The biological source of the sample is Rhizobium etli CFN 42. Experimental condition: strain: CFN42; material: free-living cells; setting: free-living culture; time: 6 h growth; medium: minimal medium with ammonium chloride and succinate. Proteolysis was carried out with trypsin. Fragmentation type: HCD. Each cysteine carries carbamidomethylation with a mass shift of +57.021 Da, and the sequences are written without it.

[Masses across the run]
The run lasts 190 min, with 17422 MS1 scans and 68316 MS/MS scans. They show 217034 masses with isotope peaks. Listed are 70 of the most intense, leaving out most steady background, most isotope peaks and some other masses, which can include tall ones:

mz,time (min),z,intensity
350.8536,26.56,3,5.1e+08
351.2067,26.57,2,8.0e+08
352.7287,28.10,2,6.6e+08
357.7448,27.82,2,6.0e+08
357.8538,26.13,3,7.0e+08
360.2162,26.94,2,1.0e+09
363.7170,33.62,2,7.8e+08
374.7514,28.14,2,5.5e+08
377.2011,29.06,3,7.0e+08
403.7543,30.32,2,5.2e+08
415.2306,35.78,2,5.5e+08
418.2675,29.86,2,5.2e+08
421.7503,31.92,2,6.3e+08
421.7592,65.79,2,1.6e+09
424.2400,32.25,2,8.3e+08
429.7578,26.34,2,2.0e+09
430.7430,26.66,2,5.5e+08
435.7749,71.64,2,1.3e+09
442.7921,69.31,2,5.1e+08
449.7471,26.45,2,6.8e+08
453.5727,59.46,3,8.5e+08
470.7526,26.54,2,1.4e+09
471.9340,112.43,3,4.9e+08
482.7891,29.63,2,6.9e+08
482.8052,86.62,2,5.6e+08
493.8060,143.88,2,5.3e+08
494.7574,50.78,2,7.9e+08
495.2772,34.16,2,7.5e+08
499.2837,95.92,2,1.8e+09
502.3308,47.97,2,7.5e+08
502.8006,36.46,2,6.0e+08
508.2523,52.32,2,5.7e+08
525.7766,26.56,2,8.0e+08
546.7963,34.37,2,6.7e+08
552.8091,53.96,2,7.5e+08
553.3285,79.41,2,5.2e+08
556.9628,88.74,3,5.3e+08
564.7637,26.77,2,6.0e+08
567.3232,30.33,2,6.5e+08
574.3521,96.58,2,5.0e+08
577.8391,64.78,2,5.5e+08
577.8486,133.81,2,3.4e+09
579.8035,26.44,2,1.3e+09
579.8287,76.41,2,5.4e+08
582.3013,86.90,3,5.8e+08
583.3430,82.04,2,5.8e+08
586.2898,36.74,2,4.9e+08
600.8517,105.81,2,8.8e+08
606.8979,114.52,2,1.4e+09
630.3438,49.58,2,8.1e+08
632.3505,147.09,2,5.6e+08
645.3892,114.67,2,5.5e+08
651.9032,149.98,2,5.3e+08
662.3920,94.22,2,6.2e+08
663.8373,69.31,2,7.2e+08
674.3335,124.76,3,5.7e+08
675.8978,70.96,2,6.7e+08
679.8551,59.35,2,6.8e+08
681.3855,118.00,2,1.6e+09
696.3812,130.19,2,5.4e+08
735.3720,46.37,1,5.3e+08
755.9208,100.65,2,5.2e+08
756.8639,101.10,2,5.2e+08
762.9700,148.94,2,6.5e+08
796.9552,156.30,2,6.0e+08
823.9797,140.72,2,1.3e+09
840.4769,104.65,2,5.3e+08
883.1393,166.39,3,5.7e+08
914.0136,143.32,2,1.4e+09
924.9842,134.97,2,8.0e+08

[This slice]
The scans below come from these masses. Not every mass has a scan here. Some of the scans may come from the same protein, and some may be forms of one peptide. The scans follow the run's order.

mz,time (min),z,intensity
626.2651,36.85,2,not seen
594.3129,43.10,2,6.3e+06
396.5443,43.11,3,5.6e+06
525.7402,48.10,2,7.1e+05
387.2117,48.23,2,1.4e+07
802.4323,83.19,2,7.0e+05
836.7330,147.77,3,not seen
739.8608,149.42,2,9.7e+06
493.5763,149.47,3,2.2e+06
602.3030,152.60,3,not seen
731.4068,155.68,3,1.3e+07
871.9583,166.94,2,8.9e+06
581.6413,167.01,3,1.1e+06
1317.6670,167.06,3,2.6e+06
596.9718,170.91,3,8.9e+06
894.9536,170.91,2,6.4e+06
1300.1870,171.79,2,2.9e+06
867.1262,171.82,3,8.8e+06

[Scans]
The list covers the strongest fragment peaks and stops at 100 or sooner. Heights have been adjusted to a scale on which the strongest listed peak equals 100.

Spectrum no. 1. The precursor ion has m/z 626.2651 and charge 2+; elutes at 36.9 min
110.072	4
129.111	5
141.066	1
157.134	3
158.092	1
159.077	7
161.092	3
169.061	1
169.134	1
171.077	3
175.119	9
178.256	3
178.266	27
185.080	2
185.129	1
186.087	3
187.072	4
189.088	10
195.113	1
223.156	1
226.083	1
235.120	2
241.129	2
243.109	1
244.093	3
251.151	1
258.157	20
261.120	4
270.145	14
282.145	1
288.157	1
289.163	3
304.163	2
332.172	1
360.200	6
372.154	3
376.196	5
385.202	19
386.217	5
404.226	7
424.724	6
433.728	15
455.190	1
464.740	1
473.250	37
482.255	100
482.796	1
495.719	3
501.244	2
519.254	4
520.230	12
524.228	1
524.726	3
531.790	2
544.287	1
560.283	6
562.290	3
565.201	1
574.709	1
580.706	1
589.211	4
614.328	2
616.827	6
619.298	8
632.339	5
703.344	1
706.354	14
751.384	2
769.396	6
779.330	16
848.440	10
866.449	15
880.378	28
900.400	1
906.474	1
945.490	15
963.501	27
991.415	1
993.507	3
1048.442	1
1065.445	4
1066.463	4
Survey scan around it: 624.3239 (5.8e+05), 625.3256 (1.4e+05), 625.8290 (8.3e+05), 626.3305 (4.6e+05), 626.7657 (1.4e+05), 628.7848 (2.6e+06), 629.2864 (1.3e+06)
Peaks accounted for: 175.12 -> y1 +R | 289.16 -> y2 +N | 360.20 -> y3 +A | 520.23 -> y4 +C | 619.30 -> y5 +V | 779.33 -> y6 +C | 880.38 -> y7 +T | 187.07 -> b2 +N(+0.98)A | 244.09 -> b3 +G | 372.15 -> b4 +Q | 158.09 -> y1-17 | 991.42 -> y8-17 | 495.72 -> y8-18^2 | 1048.44 -> y9-17 | 524.23 -> y9-18^2 | 169.06 -> b2-18 | 226.08 -> b3-18 | 455.19 -> b5-18 | 159.08 -> a2
Potential peptides: {"N(+0.98)AGQTCVCANR": "85%", "NAGQ(+0.98)TCVCANR": "10%"}

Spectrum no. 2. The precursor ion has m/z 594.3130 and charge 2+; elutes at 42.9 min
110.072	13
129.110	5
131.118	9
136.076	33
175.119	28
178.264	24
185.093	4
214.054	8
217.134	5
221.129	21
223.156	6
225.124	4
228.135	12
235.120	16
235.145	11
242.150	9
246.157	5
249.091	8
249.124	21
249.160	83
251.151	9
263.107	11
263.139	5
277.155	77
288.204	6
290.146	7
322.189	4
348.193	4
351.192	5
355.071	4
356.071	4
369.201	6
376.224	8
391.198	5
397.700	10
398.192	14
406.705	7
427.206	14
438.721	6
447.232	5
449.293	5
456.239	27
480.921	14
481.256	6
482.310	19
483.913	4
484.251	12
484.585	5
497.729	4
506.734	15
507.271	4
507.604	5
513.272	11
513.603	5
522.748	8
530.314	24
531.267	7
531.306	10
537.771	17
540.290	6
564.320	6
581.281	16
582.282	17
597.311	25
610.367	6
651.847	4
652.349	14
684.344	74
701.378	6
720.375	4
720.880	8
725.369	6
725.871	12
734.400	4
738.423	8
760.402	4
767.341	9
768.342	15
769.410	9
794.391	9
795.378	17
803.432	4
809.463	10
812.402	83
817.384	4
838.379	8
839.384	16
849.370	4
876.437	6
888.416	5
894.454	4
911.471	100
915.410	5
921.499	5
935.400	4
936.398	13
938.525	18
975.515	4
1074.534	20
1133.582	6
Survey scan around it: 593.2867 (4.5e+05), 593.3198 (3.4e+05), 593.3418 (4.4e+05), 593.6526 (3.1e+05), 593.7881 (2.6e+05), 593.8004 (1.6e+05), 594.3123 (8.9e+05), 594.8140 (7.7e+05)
Peaks accounted for: 175.12 -> y1 +R | 290.15 -> y2 +D | 427.21 -> y3 +H | 540.29 -> y4 +I | 597.31 -> y5 +G | 684.34 -> y6 +S | 812.40 -> y7 +Q | 406.71 -> y7^2 | 911.47 -> y8 +V | 456.24 -> y8^2 | 1074.53 -> y9 +Y | 537.77 -> y9^2 | 277.16 -> b2 +IY | 376.22 -> b3 +V | 794.39 -> y7-18 | 795.38 -> y7-17 | 397.70 -> y7-18^2 | 398.19 -> y7-17^2 | 447.23 -> y8-18^2 | 249.16 -> a2 | 223.16 -> internal-IH-28 | 228.14 -> internal-VQ | 235.15 -> internal-YV-28 | 251.15 -> internal-IH | 263.14 -> internal-YV | 391.20 -> internal-YVQ | 110.07 -> imm. H | 136.08 -> imm. Y
Potential peptides: {"IYVQSGIHDR": "99%"}
Apparently also in the isolation window: TM(+15.99)EAQQPPIR [z=2] - 249.09 -> b2 | 288.20 -> y2 | 482.31 -> y4 | 610.37 -> y5 | 738.42 -> y6 | 809.46 -> y7

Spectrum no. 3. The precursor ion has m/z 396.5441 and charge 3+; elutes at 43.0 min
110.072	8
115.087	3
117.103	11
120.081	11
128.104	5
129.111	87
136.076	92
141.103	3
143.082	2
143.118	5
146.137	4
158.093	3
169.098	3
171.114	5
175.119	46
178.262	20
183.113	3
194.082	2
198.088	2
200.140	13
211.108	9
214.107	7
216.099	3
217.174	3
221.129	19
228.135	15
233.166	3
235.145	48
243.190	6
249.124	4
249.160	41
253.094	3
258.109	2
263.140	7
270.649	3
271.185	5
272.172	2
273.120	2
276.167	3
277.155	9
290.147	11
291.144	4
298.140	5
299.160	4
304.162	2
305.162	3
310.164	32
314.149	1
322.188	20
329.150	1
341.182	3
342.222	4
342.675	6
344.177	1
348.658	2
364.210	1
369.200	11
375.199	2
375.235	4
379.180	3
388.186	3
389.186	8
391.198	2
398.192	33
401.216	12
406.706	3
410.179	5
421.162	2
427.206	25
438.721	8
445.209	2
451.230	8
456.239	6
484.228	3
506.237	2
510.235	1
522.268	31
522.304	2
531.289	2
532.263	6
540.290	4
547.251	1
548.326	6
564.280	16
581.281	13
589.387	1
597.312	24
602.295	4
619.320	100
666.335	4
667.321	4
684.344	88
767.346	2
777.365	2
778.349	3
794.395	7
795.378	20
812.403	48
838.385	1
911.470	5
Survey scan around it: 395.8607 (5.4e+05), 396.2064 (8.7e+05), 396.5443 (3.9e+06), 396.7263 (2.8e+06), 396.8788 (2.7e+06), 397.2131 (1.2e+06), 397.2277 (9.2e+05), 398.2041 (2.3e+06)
Same neutral mass as scan 2, at another charge and at about the same time. The peaks in common include that scan's y3, y4, y5, y6, y7, y7^2, y8 and y8^2.
Peaks accounted for: 175.12 -> y1 +R | 290.15 -> y2 +D | 427.21 -> y3 +H | 214.11 -> y3^2 | 540.29 -> y4 +I | 270.65 -> y4^2 | 597.31 -> y5 +G | 299.16 -> y5^2 | 684.34 -> y6 +S | 342.68 -> y6^2 | 812.40 -> y7 +Q | 406.71 -> y7^2 | 911.47 -> y8 +V | 456.24 -> y8^2 | 277.16 -> b2 +IY | 158.09 -> y1-17 | 273.12 -> y2-17 | 410.18 -> y3-17 | 666.34 -> y6-18 | 667.32 -> y6-17 | 794.40 -> y7-18 | 795.38 -> y7-17 | 398.19 -> y7-17^2 | 249.16 -> a2 | 143.12 -> internal-GI-28 | 171.11 -> internal-GI | 198.09 -> internal-QS-18 | 200.14 -> internal-VQ-28 | 216.10 -> internal-QS | 228.14 -> internal-VQ | 235.15 -> internal-YV-28 | 253.09 -> internal-HD | 263.14 -> internal-YV | 391.20 -> internal-YVQ | 110.07 -> imm. H | 136.08 -> imm. Y
Potential peptides: {"IYVQSGIHDR": "99%"}

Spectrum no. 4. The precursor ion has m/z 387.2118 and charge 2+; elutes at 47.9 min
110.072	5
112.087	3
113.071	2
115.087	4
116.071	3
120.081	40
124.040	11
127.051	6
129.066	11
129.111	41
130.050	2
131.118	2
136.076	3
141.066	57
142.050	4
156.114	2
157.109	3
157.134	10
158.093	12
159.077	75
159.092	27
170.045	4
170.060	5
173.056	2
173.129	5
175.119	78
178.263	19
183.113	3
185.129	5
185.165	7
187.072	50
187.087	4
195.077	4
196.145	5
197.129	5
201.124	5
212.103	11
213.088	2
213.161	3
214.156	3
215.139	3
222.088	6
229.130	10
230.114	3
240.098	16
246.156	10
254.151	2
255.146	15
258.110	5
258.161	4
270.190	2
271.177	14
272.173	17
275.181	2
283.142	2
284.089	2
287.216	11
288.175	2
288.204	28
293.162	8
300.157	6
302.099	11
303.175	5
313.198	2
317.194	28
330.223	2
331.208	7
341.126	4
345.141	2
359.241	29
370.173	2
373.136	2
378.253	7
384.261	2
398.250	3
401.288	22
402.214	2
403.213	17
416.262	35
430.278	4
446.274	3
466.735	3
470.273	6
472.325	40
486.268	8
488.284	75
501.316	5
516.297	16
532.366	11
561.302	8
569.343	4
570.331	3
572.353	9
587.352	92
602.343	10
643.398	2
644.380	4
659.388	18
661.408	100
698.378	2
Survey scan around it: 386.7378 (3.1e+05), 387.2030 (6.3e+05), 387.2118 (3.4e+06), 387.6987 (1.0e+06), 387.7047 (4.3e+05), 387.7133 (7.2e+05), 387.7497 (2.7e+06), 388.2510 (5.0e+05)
Peaks accounted for: 175.12 -> y1 +R | 288.20 -> y2 +L | 401.29 -> y3 +I | 472.33 -> y4 +A | 587.35 -> y5 +D | 187.07 -> b2 +GE | 302.10 -> b3 +D | 373.14 -> b4 +A | 157.11 -> y1-18 | 158.09 -> y1-17 | 271.18 -> y2-17 | 384.26 -> y3-17 | 569.34 -> y5-18 | 570.33 -> y5-17 | 698.38 -> y6-18 | 284.09 -> b3-18 | 159.08 -> a2 | 345.14 -> a4 | 300.16 -> internal-DAI | 112.09 -> imm. R-17
Potential peptides: {"GEDAILR": "80%"}

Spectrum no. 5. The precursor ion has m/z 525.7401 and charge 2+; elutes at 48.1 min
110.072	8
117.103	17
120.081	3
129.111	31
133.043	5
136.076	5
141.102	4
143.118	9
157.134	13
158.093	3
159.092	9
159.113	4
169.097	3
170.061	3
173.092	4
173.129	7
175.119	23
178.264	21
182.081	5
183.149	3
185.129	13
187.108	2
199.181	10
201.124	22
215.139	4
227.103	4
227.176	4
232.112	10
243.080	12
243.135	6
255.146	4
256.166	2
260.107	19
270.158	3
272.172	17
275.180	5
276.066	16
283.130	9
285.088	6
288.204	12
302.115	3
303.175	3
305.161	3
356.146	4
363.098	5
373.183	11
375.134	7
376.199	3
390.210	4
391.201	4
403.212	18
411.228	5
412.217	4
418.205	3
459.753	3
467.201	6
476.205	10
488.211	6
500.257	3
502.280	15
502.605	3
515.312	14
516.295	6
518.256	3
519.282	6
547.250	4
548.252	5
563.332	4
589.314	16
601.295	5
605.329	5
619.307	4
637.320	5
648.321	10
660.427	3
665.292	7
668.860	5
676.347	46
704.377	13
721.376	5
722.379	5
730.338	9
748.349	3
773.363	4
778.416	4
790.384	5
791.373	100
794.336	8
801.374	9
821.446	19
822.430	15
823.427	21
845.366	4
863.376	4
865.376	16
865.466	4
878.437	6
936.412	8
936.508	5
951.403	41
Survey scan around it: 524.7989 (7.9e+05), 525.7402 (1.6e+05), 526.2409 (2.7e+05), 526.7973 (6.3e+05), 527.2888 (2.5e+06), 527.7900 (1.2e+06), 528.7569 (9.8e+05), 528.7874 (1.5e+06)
Peaks accounted for: 175.12 -> y1 +R | 272.17 -> y2 +P | 403.21 -> y3 +M | 502.28 -> y4 +V | 589.31 -> y5 +S | 676.35 -> y6 +S | 791.37 -> y7 +D | 951.40 -> y8 +C | 476.21 -> y8^2 | 260.11 -> b2 +VC | 375.13 -> b3 +D | 158.09 -> y1-17 | 255.15 -> y2-17 | 773.36 -> y7-18 | 467.20 -> y8-18^2 | 232.11 -> a2 | 363.10 -> internal-CDS | 133.04 -> imm. C(cam)
Potential peptides: {"VCDSSVMPR": "99%"}

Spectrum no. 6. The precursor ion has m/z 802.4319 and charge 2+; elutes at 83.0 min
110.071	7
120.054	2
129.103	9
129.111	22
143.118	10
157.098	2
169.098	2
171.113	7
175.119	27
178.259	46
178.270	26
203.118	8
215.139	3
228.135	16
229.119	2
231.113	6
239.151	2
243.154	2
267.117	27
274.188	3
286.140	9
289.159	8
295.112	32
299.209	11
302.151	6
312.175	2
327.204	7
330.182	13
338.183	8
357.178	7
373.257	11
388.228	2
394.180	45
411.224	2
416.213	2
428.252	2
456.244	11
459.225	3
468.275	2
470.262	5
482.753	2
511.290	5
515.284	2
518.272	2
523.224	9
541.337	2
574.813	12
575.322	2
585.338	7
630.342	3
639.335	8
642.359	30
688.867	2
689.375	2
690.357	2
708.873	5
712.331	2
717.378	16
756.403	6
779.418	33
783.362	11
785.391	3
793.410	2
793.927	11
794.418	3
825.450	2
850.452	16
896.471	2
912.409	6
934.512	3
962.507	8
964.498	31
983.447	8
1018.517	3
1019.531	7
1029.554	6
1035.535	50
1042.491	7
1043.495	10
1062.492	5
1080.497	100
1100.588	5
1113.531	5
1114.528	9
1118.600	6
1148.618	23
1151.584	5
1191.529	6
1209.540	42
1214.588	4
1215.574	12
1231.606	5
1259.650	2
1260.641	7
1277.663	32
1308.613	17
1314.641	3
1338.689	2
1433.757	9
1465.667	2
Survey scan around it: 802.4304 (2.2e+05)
Peaks accounted for: 175.12 -> y1 +R | 274.19 -> y2 +V | 373.26 -> y3 +V | 585.34 -> y5 +PD | 642.36 -> y6 +G | 779.42 -> y7 +H | 850.45 -> y8 +A | 964.50 -> y9 +N | 482.75 -> y9^2 | 1035.54 -> y10 +A | 518.27 -> y10^2 | 1148.62 -> y11 +I | 574.81 -> y11^2 | 1277.66 -> y12 +E | 639.34 -> y12^2 | 688.87 -> y13^2 +V | 1433.76 -> y14 +G | 717.38 -> y14^2 | 171.11 -> b2 +AV | 228.14 -> b3 +G | 327.20 -> b4 +V | 456.24 -> b5 +E | 825.45 -> b9 | 962.51 -> b10 +H | 1019.53 -> b11 +G | 1231.61 -> b13 +PD | 1018.52 -> y10-17 | 1259.65 -> y12-18 | 1260.64 -> y12-17 | 708.87 -> y14-17^2 | 1214.59 -> b13-17 | 143.12 -> a2 | 299.21 -> a4 | 428.25 -> a5 | 934.51 -> a10 | 793.93 -> prec-17^2 | 129.10 -> internal-VG-28 | 157.10 -> internal-VG | 229.12 -> internal-VE | 286.14 -> internal-GVE | 411.22 -> internal-PDVV | 110.07 -> imm. H
Potential peptides: {"AVGVEIANAHGPDVVR": "99%"}
Apparently also in the isolation window: M(+15.99)FVEPAEASSAEYR [z=2] - 295.11 -> b2 | 338.18 -> y2 | 394.18 -> b3 | 523.22 -> b4 | 712.33 -> y6 | 783.36 -> y7 | 912.41 -> y8 | 983.45 -> y9 | 1080.50 -> y10 | 1209.54 -> y11 | 1308.61 -> y12

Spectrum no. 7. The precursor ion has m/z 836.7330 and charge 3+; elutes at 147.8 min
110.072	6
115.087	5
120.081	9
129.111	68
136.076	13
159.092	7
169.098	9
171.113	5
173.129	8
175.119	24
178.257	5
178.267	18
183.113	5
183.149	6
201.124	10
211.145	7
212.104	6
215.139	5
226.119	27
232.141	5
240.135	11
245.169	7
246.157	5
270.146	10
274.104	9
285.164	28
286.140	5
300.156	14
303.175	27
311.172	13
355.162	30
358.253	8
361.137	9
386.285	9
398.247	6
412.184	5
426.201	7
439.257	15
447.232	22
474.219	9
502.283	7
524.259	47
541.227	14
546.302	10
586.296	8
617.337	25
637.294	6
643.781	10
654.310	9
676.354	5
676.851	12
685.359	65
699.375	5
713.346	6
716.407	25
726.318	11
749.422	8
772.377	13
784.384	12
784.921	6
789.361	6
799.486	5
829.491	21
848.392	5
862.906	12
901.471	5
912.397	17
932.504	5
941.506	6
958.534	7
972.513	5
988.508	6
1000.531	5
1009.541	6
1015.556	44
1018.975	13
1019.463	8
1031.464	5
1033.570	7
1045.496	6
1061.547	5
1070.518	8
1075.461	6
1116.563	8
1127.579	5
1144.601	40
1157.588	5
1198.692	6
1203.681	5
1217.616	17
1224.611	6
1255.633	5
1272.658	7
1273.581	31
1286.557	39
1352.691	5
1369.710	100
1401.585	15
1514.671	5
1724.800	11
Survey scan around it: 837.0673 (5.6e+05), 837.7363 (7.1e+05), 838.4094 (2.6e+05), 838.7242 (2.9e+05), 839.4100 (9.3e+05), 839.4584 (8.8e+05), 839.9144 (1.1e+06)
Peaks accounted for: 175.12 -> y1 +R | 524.26 -> y4 +PHD | 726.32 -> y6 +SD | 912.40 -> y7 +W | 1075.46 -> y8 +Y | 1286.56 -> y10 +PN | 643.78 -> y10^2 | 1401.59 -> y11 +D | 1514.67 -> y12 +I | 1724.80 -> y14 +PL | 862.91 -> y14^2 | 201.12 -> b2 +LS | 474.22 -> b5 +SAD | 713.35 -> b8 +PAA | 784.38 -> b9 +A | 183.11 -> b2-18 | 270.15 -> b3-18 | 173.13 -> a2 | 240.14 -> internal-PAA | 274.10 -> internal-SAD | 311.17 -> internal-PAAA | 355.16 -> internal-ADPA | 361.14 -> internal-SSAD | 439.26 -> internal-PLID | 110.07 -> imm. H | 136.08 -> imm. Y | 159.09 -> imm. W
Potential peptides: {"LSSADPAAAPLIDPNYWSDPHDR": "99%"}

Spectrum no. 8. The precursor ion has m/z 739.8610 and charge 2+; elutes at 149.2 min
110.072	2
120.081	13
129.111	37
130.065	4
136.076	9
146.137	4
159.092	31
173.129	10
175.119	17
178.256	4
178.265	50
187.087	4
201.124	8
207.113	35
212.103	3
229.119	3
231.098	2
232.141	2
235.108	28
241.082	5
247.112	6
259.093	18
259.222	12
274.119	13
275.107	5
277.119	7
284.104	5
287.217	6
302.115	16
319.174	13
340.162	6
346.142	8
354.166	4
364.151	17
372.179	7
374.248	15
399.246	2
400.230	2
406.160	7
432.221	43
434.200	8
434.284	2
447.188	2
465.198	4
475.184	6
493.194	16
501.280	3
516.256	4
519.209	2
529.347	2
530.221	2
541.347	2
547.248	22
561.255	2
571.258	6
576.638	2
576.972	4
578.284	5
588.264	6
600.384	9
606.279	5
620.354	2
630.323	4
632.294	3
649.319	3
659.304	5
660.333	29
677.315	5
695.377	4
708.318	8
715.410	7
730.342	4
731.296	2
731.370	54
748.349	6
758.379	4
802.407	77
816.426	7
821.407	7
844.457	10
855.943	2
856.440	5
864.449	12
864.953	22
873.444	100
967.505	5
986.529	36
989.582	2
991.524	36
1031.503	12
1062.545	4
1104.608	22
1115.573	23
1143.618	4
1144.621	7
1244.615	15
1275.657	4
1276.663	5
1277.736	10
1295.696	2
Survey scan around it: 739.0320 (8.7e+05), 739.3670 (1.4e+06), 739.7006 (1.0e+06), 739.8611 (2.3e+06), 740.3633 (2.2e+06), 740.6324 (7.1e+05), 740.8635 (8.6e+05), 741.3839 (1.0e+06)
Peaks accounted for: 175.12 -> y1 +R | 432.22 -> y4 +GAE | 547.25 -> y5 +D | 660.33 -> y6 +I | 731.37 -> y7 +A | 802.41 -> y8 +A | 873.44 -> y9 +A | 986.53 -> y10 +L | 1115.57 -> y11 +E | 1244.62 -> y12 +E | 235.11 -> b2 +SF | 364.15 -> b3 +E | 493.19 -> b4 +E | 606.28 -> b5 +L | 677.32 -> b6 +A | 748.35 -> b7 +A | 530.22 -> y5-17 | 346.14 -> b3-18 | 475.18 -> b4-18 | 588.26 -> b5-18 | 659.30 -> b6-18 | 730.34 -> b7-18 | 207.11 -> a2 | 465.20 -> a4 | 578.28 -> a5 | 649.32 -> a6 | 201.12 -> internal-ID-28 | 229.12 -> internal-ID | 231.10 -> internal-EE-28 | 241.08 -> internal-EE-18 | 259.09 -> internal-EE | 277.12 -> internal-FE | 354.17 -> internal-EEL-18 | 372.18 -> internal-EEL | 406.16 -> internal-FEE | 120.08 -> imm. F
Potential peptides: {"SFEELAAAIDGAER": "99%"}

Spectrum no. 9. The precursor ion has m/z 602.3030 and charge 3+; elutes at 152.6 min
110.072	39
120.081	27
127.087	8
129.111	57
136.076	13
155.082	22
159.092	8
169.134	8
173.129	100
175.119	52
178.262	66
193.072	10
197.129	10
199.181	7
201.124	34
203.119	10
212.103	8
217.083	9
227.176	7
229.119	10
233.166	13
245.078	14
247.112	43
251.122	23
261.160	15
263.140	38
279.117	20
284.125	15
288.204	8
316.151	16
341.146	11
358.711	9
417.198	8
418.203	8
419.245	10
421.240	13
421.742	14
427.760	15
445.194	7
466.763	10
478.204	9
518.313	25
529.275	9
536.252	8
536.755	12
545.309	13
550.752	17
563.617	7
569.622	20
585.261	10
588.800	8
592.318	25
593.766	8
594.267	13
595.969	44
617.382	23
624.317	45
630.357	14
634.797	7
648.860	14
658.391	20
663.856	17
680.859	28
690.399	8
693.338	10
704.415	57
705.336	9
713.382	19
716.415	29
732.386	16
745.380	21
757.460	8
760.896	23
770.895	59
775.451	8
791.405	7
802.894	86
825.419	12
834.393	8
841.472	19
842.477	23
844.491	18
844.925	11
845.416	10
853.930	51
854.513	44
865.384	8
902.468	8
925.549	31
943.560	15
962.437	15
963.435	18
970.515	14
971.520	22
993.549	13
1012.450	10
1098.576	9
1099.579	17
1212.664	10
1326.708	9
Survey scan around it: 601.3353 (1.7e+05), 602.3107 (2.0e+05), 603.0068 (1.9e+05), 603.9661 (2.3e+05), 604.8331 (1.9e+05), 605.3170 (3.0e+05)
Peaks accounted for: 175.12 -> y1 +R | 288.20 -> y2 +L | 419.25 -> y3 +M | 466.76 -> y7^2 | 588.80 -> y9^2 +ED | 624.32 -> y10^2 +A | 680.86 -> y11^2 +I | 745.38 -> y12^2 +E | 802.89 -> y13^2 +D | 201.12 -> b2 +SL | 316.15 -> b3 +D | 445.19 -> b4 +E | 592.32 -> y10-64^2 | 648.86 -> y11-64^2 | 713.38 -> y12-64^2 | 770.90 -> y13-64^2 | 173.13 -> a2 | 417.20 -> a4
Potential peptides: {"SLDEIAEDM(+15.99)LRPMLR": "85%", "SLDEIAEDMLRPM(+15.99)LR": "15%"}

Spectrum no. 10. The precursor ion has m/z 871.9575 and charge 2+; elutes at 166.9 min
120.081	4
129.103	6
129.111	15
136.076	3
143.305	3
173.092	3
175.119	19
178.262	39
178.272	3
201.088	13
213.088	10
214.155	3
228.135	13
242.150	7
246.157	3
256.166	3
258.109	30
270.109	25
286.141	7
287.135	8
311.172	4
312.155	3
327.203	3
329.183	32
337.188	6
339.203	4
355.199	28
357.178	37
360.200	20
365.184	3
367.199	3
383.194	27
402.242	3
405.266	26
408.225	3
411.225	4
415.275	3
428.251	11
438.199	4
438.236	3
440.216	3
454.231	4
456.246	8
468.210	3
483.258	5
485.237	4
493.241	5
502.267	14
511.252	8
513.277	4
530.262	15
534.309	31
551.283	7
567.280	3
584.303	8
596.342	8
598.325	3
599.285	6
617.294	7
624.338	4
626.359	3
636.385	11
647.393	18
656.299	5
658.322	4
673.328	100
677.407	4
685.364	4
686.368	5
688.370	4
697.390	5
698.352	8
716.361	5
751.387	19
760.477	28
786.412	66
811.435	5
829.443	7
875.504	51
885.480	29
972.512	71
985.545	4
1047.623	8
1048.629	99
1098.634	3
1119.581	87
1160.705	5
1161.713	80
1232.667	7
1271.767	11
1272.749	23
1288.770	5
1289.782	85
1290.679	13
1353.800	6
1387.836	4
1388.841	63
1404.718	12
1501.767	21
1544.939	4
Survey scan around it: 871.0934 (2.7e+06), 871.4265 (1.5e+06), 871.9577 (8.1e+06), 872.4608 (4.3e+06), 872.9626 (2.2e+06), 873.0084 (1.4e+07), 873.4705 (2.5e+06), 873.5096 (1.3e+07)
Peaks accounted for: 175.12 -> y1 +R | 246.16 -> y2 +A | 360.20 -> y3 +N | 673.33 -> y6 +PTD | 786.41 -> y7 +L | 885.48 -> y8 +V | 972.51 -> y9 +S | 1119.58 -> y10 +F | 1232.67 -> y11 +L | 1404.72 -> y13 +DG | 1501.77 -> y14 +P | 751.39 -> y14^2 | 242.15 -> b3 +AGI | 339.20 -> b4 +P | 454.23 -> b5 +D | 511.25 -> b6 +G | 624.34 -> b7 +L | 656.30 -> y6-17 | 551.28 -> y10-18^2 | 493.24 -> b6-18 | 214.16 -> a3 | 483.26 -> a6 | 596.34 -> a7 | 270.11 -> internal-PDG | 286.14 -> internal-DGL | 383.19 -> internal-GIPD | 530.26 -> internal-PDGLF | 617.29 -> internal-PDGLFS | 120.08 -> imm. F
Potential peptides: {"AGIPDGLFSVLPTDNAR": "99%"}

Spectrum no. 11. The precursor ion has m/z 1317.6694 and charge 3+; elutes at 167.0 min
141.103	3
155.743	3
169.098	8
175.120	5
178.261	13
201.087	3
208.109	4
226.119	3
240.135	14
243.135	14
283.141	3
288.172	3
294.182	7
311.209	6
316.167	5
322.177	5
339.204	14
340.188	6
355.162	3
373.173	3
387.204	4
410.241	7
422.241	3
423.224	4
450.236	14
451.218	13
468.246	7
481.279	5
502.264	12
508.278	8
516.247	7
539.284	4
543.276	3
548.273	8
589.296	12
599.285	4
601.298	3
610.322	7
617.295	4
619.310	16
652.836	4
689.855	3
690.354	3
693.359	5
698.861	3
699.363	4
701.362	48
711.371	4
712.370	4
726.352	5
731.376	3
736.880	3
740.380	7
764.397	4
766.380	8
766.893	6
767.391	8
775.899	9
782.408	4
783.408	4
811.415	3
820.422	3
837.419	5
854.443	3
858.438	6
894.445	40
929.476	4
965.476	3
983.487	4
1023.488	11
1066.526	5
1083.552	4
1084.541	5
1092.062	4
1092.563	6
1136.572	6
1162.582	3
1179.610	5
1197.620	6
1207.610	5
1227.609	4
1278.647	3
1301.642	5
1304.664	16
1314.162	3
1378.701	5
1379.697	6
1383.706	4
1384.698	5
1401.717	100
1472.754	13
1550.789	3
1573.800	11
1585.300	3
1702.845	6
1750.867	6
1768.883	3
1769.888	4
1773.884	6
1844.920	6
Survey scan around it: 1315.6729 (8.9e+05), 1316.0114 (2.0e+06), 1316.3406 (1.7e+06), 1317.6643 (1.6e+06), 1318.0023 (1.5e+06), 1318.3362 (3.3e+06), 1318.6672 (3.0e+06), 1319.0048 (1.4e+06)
Peaks accounted for: 175.12 -> y1 +R | 502.26 -> y4 +PTE | 589.30 -> y5 +S | 726.35 -> y6 +H | 894.45 -> y8 +PA | 1023.49 -> y9 +E | 1136.57 -> y10 +L | 1207.61 -> y11 +A | 1304.66 -> y12 +P | 652.84 -> y12^2 | 1401.72 -> y13 +P | 701.36 -> y13^2 | 1472.75 -> y14 +A | 736.88 -> y14^2 | 1573.80 -> y15 +T | 1702.85 -> y16 +E | 1773.88 -> y17 +A | 1844.92 -> y18 +A | 1092.06 -> y22^2 | 1227.61 -> y25^2 +AAE | 226.12 -> b2 +QP | 339.20 -> b3 +L | 468.25 -> b4 +E | 783.41 -> b7 +PAF | 854.44 -> b8 +A | 983.49 -> b9 +E | 1084.54 -> b10 +T | 1197.62 -> b11 +L | 1768.88 -> b17 | 387.20 -> y3-18 | 1383.71 -> y13-18 | 1384.70 -> y13-17 | 1083.55 -> y22-17^2 | 208.11 -> b2-18 | 322.18 -> b3-17 | 450.24 -> b4-18 | 451.22 -> b4-17 | 548.27 -> b5-17 | 619.31 -> b6-17 | 766.38 -> b7-17 | 837.42 -> b8-17 | 965.48 -> b9-18 | 1066.53 -> b10-18 | 1179.61 -> b11-18 | 1378.70 -> b13-18 | 1379.70 -> b13-17 | 1550.79 -> b15-18 | 1750.87 -> b17-18 | 311.21 -> a3 | 141.10 -> internal-PA-28 | 169.10 -> internal-PA | 201.09 -> internal-AE | 240.14 -> internal-PAA | 243.14 -> internal-LE | 316.17 -> internal-PAF | 340.19 -> internal-PLE | 373.17 -> internal-TAAE | 410.24 -> internal-PAAVA | 481.28 -> internal-PAAVAA | 508.28 -> internal-PLEPA | 516.25 -> internal-PAFAE | 617.30 -> internal-PAFAET | 1092.56 -> y22^2 M+1 | 1769.89 -> b17 M+1
Potential peptides: {"QPLEPAFAETLQATAAEPAAVAAETAPPALEPAHSPTER": "99%"}

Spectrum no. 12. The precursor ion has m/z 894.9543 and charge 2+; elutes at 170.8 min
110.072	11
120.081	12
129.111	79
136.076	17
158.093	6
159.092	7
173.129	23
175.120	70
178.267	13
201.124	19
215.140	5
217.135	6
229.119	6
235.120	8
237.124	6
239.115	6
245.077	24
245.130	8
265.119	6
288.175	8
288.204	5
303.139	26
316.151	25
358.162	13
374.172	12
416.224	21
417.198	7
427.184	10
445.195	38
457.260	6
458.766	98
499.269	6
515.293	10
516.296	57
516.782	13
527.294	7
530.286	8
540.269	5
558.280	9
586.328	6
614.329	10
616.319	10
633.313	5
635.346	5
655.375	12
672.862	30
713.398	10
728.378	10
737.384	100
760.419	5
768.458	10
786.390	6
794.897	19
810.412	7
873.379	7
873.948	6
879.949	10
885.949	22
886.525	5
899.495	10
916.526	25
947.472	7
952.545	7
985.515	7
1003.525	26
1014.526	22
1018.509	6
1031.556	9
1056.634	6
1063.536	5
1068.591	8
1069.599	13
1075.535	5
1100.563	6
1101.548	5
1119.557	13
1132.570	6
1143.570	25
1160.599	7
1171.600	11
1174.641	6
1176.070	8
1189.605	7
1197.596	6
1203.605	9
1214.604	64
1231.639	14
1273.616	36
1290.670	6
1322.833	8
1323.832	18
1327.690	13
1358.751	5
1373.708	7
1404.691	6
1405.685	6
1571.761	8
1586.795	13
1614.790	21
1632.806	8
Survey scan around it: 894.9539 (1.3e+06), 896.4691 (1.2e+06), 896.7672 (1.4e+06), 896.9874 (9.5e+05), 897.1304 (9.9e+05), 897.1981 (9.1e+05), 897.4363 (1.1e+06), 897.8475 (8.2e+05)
Relative to scan 9, this peptide measures about 15.99 Da lighter. Recurring here: that scan's b2, b3, b4, y1 and y2. Shifted by that mass, divided by the ion's charge: that scan's y7^2 to 458.77, y10^2 to 616.32, y11^2 to 672.86, y12^2 to 737.38, y13^2 to 794.90.
Peaks accounted for: 175.12 -> y1 +R | 288.20 -> y2 +L | 516.30 -> y4 +PM | 916.53 -> y7 +MLR | 458.77 -> y7^2 | 1031.56 -> y8 +D | 1160.60 -> y9 +E | 1231.64 -> y10 +A | 616.32 -> y10^2 | 672.86 -> y11^2 +I | 737.38 -> y12^2 +E | 794.90 -> y13^2 +D | 201.12 -> b2 +SL | 316.15 -> b3 +D | 445.20 -> b4 +E | 558.28 -> b5 +I | 873.38 -> b8 +AED | 1273.62 -> b11 +MLR | 1614.79 -> b14 +PML | 158.09 -> y1-17 | 499.27 -> y4-17 | 655.38 -> y5-17 | 768.46 -> y6-17 | 899.50 -> y7-17 | 1014.53 -> y8-17 | 1143.57 -> y9-17 | 1214.60 -> y10-17 | 1327.69 -> y11-17 | 728.38 -> y12-18^2 | 1571.76 -> y13-17 | 786.39 -> y13-17^2 | 427.18 -> b4-18 | 540.27 -> b5-18 | 173.13 -> a2 | 417.20 -> a4 | 530.29 -> a5 | 1586.80 -> a14 | 885.95 -> prec-18^2 | 229.12 -> internal-LD | 245.08 -> internal-DE | 358.16 -> internal-LDE
Potential peptides: {"SLDEIAEDMLRPMLR": "99%"}

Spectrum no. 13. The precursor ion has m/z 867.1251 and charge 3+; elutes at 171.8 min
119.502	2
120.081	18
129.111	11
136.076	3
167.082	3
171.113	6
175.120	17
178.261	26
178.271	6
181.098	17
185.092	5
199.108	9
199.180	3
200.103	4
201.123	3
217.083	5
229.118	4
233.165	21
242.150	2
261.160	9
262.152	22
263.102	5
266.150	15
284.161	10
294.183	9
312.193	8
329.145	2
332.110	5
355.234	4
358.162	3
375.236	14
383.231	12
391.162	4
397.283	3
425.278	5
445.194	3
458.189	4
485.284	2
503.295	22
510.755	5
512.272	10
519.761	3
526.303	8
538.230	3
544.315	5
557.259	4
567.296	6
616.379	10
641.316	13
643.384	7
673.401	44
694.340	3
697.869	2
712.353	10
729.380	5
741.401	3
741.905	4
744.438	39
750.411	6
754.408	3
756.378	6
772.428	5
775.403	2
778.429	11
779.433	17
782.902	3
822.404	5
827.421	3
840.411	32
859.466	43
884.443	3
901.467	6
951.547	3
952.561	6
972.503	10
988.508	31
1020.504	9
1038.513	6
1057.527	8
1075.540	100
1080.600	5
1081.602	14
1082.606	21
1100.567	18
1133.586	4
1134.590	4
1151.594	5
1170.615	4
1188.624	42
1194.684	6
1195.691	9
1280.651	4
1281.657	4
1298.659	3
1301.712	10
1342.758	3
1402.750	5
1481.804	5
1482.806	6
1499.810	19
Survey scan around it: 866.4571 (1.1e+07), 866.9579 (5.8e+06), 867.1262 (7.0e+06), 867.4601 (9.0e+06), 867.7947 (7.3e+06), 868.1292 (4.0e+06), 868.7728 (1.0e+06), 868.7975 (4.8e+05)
Peaks accounted for: 175.12 -> y1 +R | 262.15 -> y2 +S | 375.24 -> y3 +I | 503.30 -> y4 +Q | 616.38 -> y5 +L | 673.40 -> y6 +G | 744.44 -> y7 +A | 859.47 -> y8 +D | 988.51 -> y9 +E | 1075.54 -> y10 +S | 1188.62 -> y11 +L | 1301.71 -> y12 +L | 1402.75 -> y13 +T | 1499.81 -> y14 +P | 750.41 -> y14^2 | 261.16 -> b2 +FL | 544.32 -> b5 +PSV | 643.38 -> b6 +V | 772.43 -> b7 +E | 901.47 -> b8 +E | 972.50 -> b9 +A | 1100.57 -> b10 +Q | 1298.66 -> b12 +PT | 485.28 -> y4-18 | 1057.53 -> y10-18 | 1170.62 -> y11-18 | 1481.80 -> y14-18 | 741.40 -> y14-18^2 | 526.30 -> b5-18 | 754.41 -> b7-18 | 1280.65 -> b12-18 | 233.17 -> a2 | 167.08 -> internal-PS-18 | 171.11 -> internal-GL | 181.10 -> internal-PT-18 | 185.09 -> internal-PS | 199.11 -> internal-PT | 200.10 -> internal-AQ | 201.12 -> internal-LS | 217.08 -> internal-SE | 229.12 -> internal-VE | 242.15 -> internal-LQ | 266.15 -> internal-PSV-18 | 284.16 -> internal-PSV | 294.18 -> internal-PTL-18 | 312.19 -> internal-PTL | 329.15 -> internal-EAQ | 332.11 -> internal-SED | 355.23 -> internal-LQI | 358.16 -> internal-VEE | 383.23 -> internal-PSVV | 425.28 -> internal-PTLL | 445.19 -> internal-LSED | 458.19 -> internal-EEAQ | 512.27 -> internal-PSVVE | 641.32 -> internal-PSVVEE | 120.08 -> imm. F | 741.91 -> y14-18^2 M+1 | 1281.66 -> b12-18 M+1 | 1482.81 -> y14-18 M+1
Potential peptides: {"FLPSVVEEAQPTLLSEDAGLQISR": "99%"}

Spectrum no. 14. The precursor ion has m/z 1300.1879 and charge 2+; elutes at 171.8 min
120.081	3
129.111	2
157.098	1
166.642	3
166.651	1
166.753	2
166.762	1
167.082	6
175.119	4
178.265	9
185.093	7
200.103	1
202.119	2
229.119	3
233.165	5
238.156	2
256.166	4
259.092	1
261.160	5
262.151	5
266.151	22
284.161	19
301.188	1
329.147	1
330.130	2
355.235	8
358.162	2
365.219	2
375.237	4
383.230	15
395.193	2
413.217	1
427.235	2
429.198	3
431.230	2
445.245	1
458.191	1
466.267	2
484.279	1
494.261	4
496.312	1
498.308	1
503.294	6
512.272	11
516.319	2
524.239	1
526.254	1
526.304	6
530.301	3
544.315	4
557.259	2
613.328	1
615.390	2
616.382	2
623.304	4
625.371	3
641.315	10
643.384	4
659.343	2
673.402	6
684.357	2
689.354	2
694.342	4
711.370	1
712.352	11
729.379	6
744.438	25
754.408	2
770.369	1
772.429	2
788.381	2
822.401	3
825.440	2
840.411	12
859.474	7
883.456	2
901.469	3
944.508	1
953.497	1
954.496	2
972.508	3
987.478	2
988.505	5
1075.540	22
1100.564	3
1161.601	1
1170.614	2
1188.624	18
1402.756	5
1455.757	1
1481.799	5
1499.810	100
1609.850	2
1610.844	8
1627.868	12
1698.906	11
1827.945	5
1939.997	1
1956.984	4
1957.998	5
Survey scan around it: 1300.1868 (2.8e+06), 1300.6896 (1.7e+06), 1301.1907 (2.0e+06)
The same neutral mass as scan 13, at another charge and at about the same time. The peaks in common include scan 13's y5, y6, y7, y9, y10, y11, y13 and y14.
Peaks accounted for: 175.12 -> y1 +R | 262.15 -> y2 +S | 375.24 -> y3 +I | 503.29 -> y4 +Q | 616.38 -> y5 +L | 673.40 -> y6 +G | 744.44 -> y7 +A | 988.51 -> y9 +ED | 1075.54 -> y10 +S | 1188.62 -> y11 +L | 1402.76 -> y13 +TL | 1499.81 -> y14 +P | 1627.87 -> y15 +Q | 1698.91 -> y16 +A | 1827.95 -> y17 +E | 1956.98 -> y18 +E | 261.16 -> b2 +FL | 445.25 -> b4 +PS | 544.32 -> b5 +V | 643.38 -> b6 +V | 772.43 -> b7 +E | 901.47 -> b8 +E | 972.51 -> b9 +A | 1100.56 -> b10 +Q | 1170.61 -> y11-18 | 1481.80 -> y14-18 | 1609.85 -> y15-18 | 1610.84 -> y15-17 | 1161.60 -> y22-17^2 | 427.24 -> b4-18 | 526.30 -> b5-18 | 625.37 -> b6-18 | 754.41 -> b7-18 | 883.46 -> b8-18 | 954.50 -> b9-18 | 233.17 -> a2 | 516.32 -> a5 | 615.39 -> a6 | 944.51 -> a9 | 157.10 -> internal-PS-28 | 167.08 -> internal-PS-18 | 185.09 -> internal-PS | 200.10 -> internal-AQ | 229.12 -> internal-VE | 259.09 -> internal-EE | 266.15 -> internal-PSV-18 | 284.16 -> internal-PSV | 329.15 -> internal-EAQ | 330.13 -> internal-EEA | 355.24 -> internal-LQI | 358.16 -> internal-VEE | 383.23 -> internal-PSVV | 429.20 -> internal-VEEA | 458.19 -> internal-EEAQ | 512.27 -> internal-PSVVE | 641.32 -> internal-PSVVEE | 120.08 -> imm. F | 1958.00 -> y18 M+1
Potential peptides: {"FLPSVVEEAQPTLLSEDAGLQISR": "99%"}

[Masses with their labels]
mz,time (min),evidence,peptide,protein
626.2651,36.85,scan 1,N(+0.98)AGQTCVCANR (site uncertain),Succinate-semialdehyde dehdyrogenase [NAD(P)+] protein (Q8KIL7)
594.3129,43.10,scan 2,IYVQSGIHDR,Succinate-semialdehyde dehdyrogenase [NAD(P)+] protein (Q8KIL7)
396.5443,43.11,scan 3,IYVQSGIHDR,Succinate-semialdehyde dehdyrogenase [NAD(P)+] protein (Q8KIL7)
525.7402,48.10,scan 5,VCDSSVMPR,Probable FAD-dependent L-sorbose dehydrogenase protein (Q2K9G3)
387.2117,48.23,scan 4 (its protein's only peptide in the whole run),GEDAILR (uncertain),"fixP, if the peptide is right (rests on one peptide)"
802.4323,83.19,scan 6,AVGVEIANAHGPDVVR,Probable FAD-dependent L-sorbose dehydrogenase protein (Q2K9G3)
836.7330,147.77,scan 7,LSSADPAAAPLIDPNYWSDPHDR,Probable FAD-dependent L-sorbose dehydrogenase protein (Q2K9G3)
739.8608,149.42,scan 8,SFEELAAAIDGAER,Hypothetical conserved protein (Q2K983)
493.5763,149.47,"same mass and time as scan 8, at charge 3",SFEELAAAIDGAER,Hypothetical conserved protein (Q2K983)
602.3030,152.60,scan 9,SLDEIAEDM(+15.99)LRPMLR (site uncertain),Hypothetical conserved protein (Q2K983)
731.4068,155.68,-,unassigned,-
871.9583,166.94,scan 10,AGIPDGLFSVLPTDNAR,Succinate-semialdehyde dehdyrogenase [NAD(P)+] protein (Q8KIL7)
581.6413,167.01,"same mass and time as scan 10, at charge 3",AGIPDGLFSVLPTDNAR,Succinate-semialdehyde dehdyrogenase [NAD(P)+] protein (Q8KIL7)
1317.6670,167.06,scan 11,QPLEPAFAETLQATAAEPAAVAAETAPPALEPAHSPTER,Hypothetical conserved protein (Q2K983)
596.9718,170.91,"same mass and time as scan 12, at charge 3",SLDEIAEDMLRPMLR,Hypothetical conserved protein (Q2K983)
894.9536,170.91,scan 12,SLDEIAEDMLRPMLR,Hypothetical conserved protein (Q2K983)
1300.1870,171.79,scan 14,FLPSVVEEAQPTLLSEDAGLQISR,Hypothetical conserved protein (Q2K983)
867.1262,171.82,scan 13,FLPSVVEEAQPTLLSEDAGLQISR,Hypothetical conserved protein (Q2K983)

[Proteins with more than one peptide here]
- Scans 1, 2, 3 and 10: 3 peptides of Succinate-semialdehyde dehdyrogenase [NAD(P)+] protein (RHE_PD00091, Q8KIL7). These scans cover residues 208-224 and 294-314 of its 495 residues.
- Scans 5, 6 and 7: 3 peptides of Probable FAD-dependent L-sorbose dehydrogenase protein (RHE_CH01728, Q2K9G3). These scans cover residues 183-198, 348-370 and 451-459 of its 507 residues.
- Scans 8, 9, 11, 12, 13 and 14: 4 peptides of Hypothetical conserved protein (RHE_CH01810, Q2K983). These scans cover residues 169-245 and 247-261 of its 289 residues.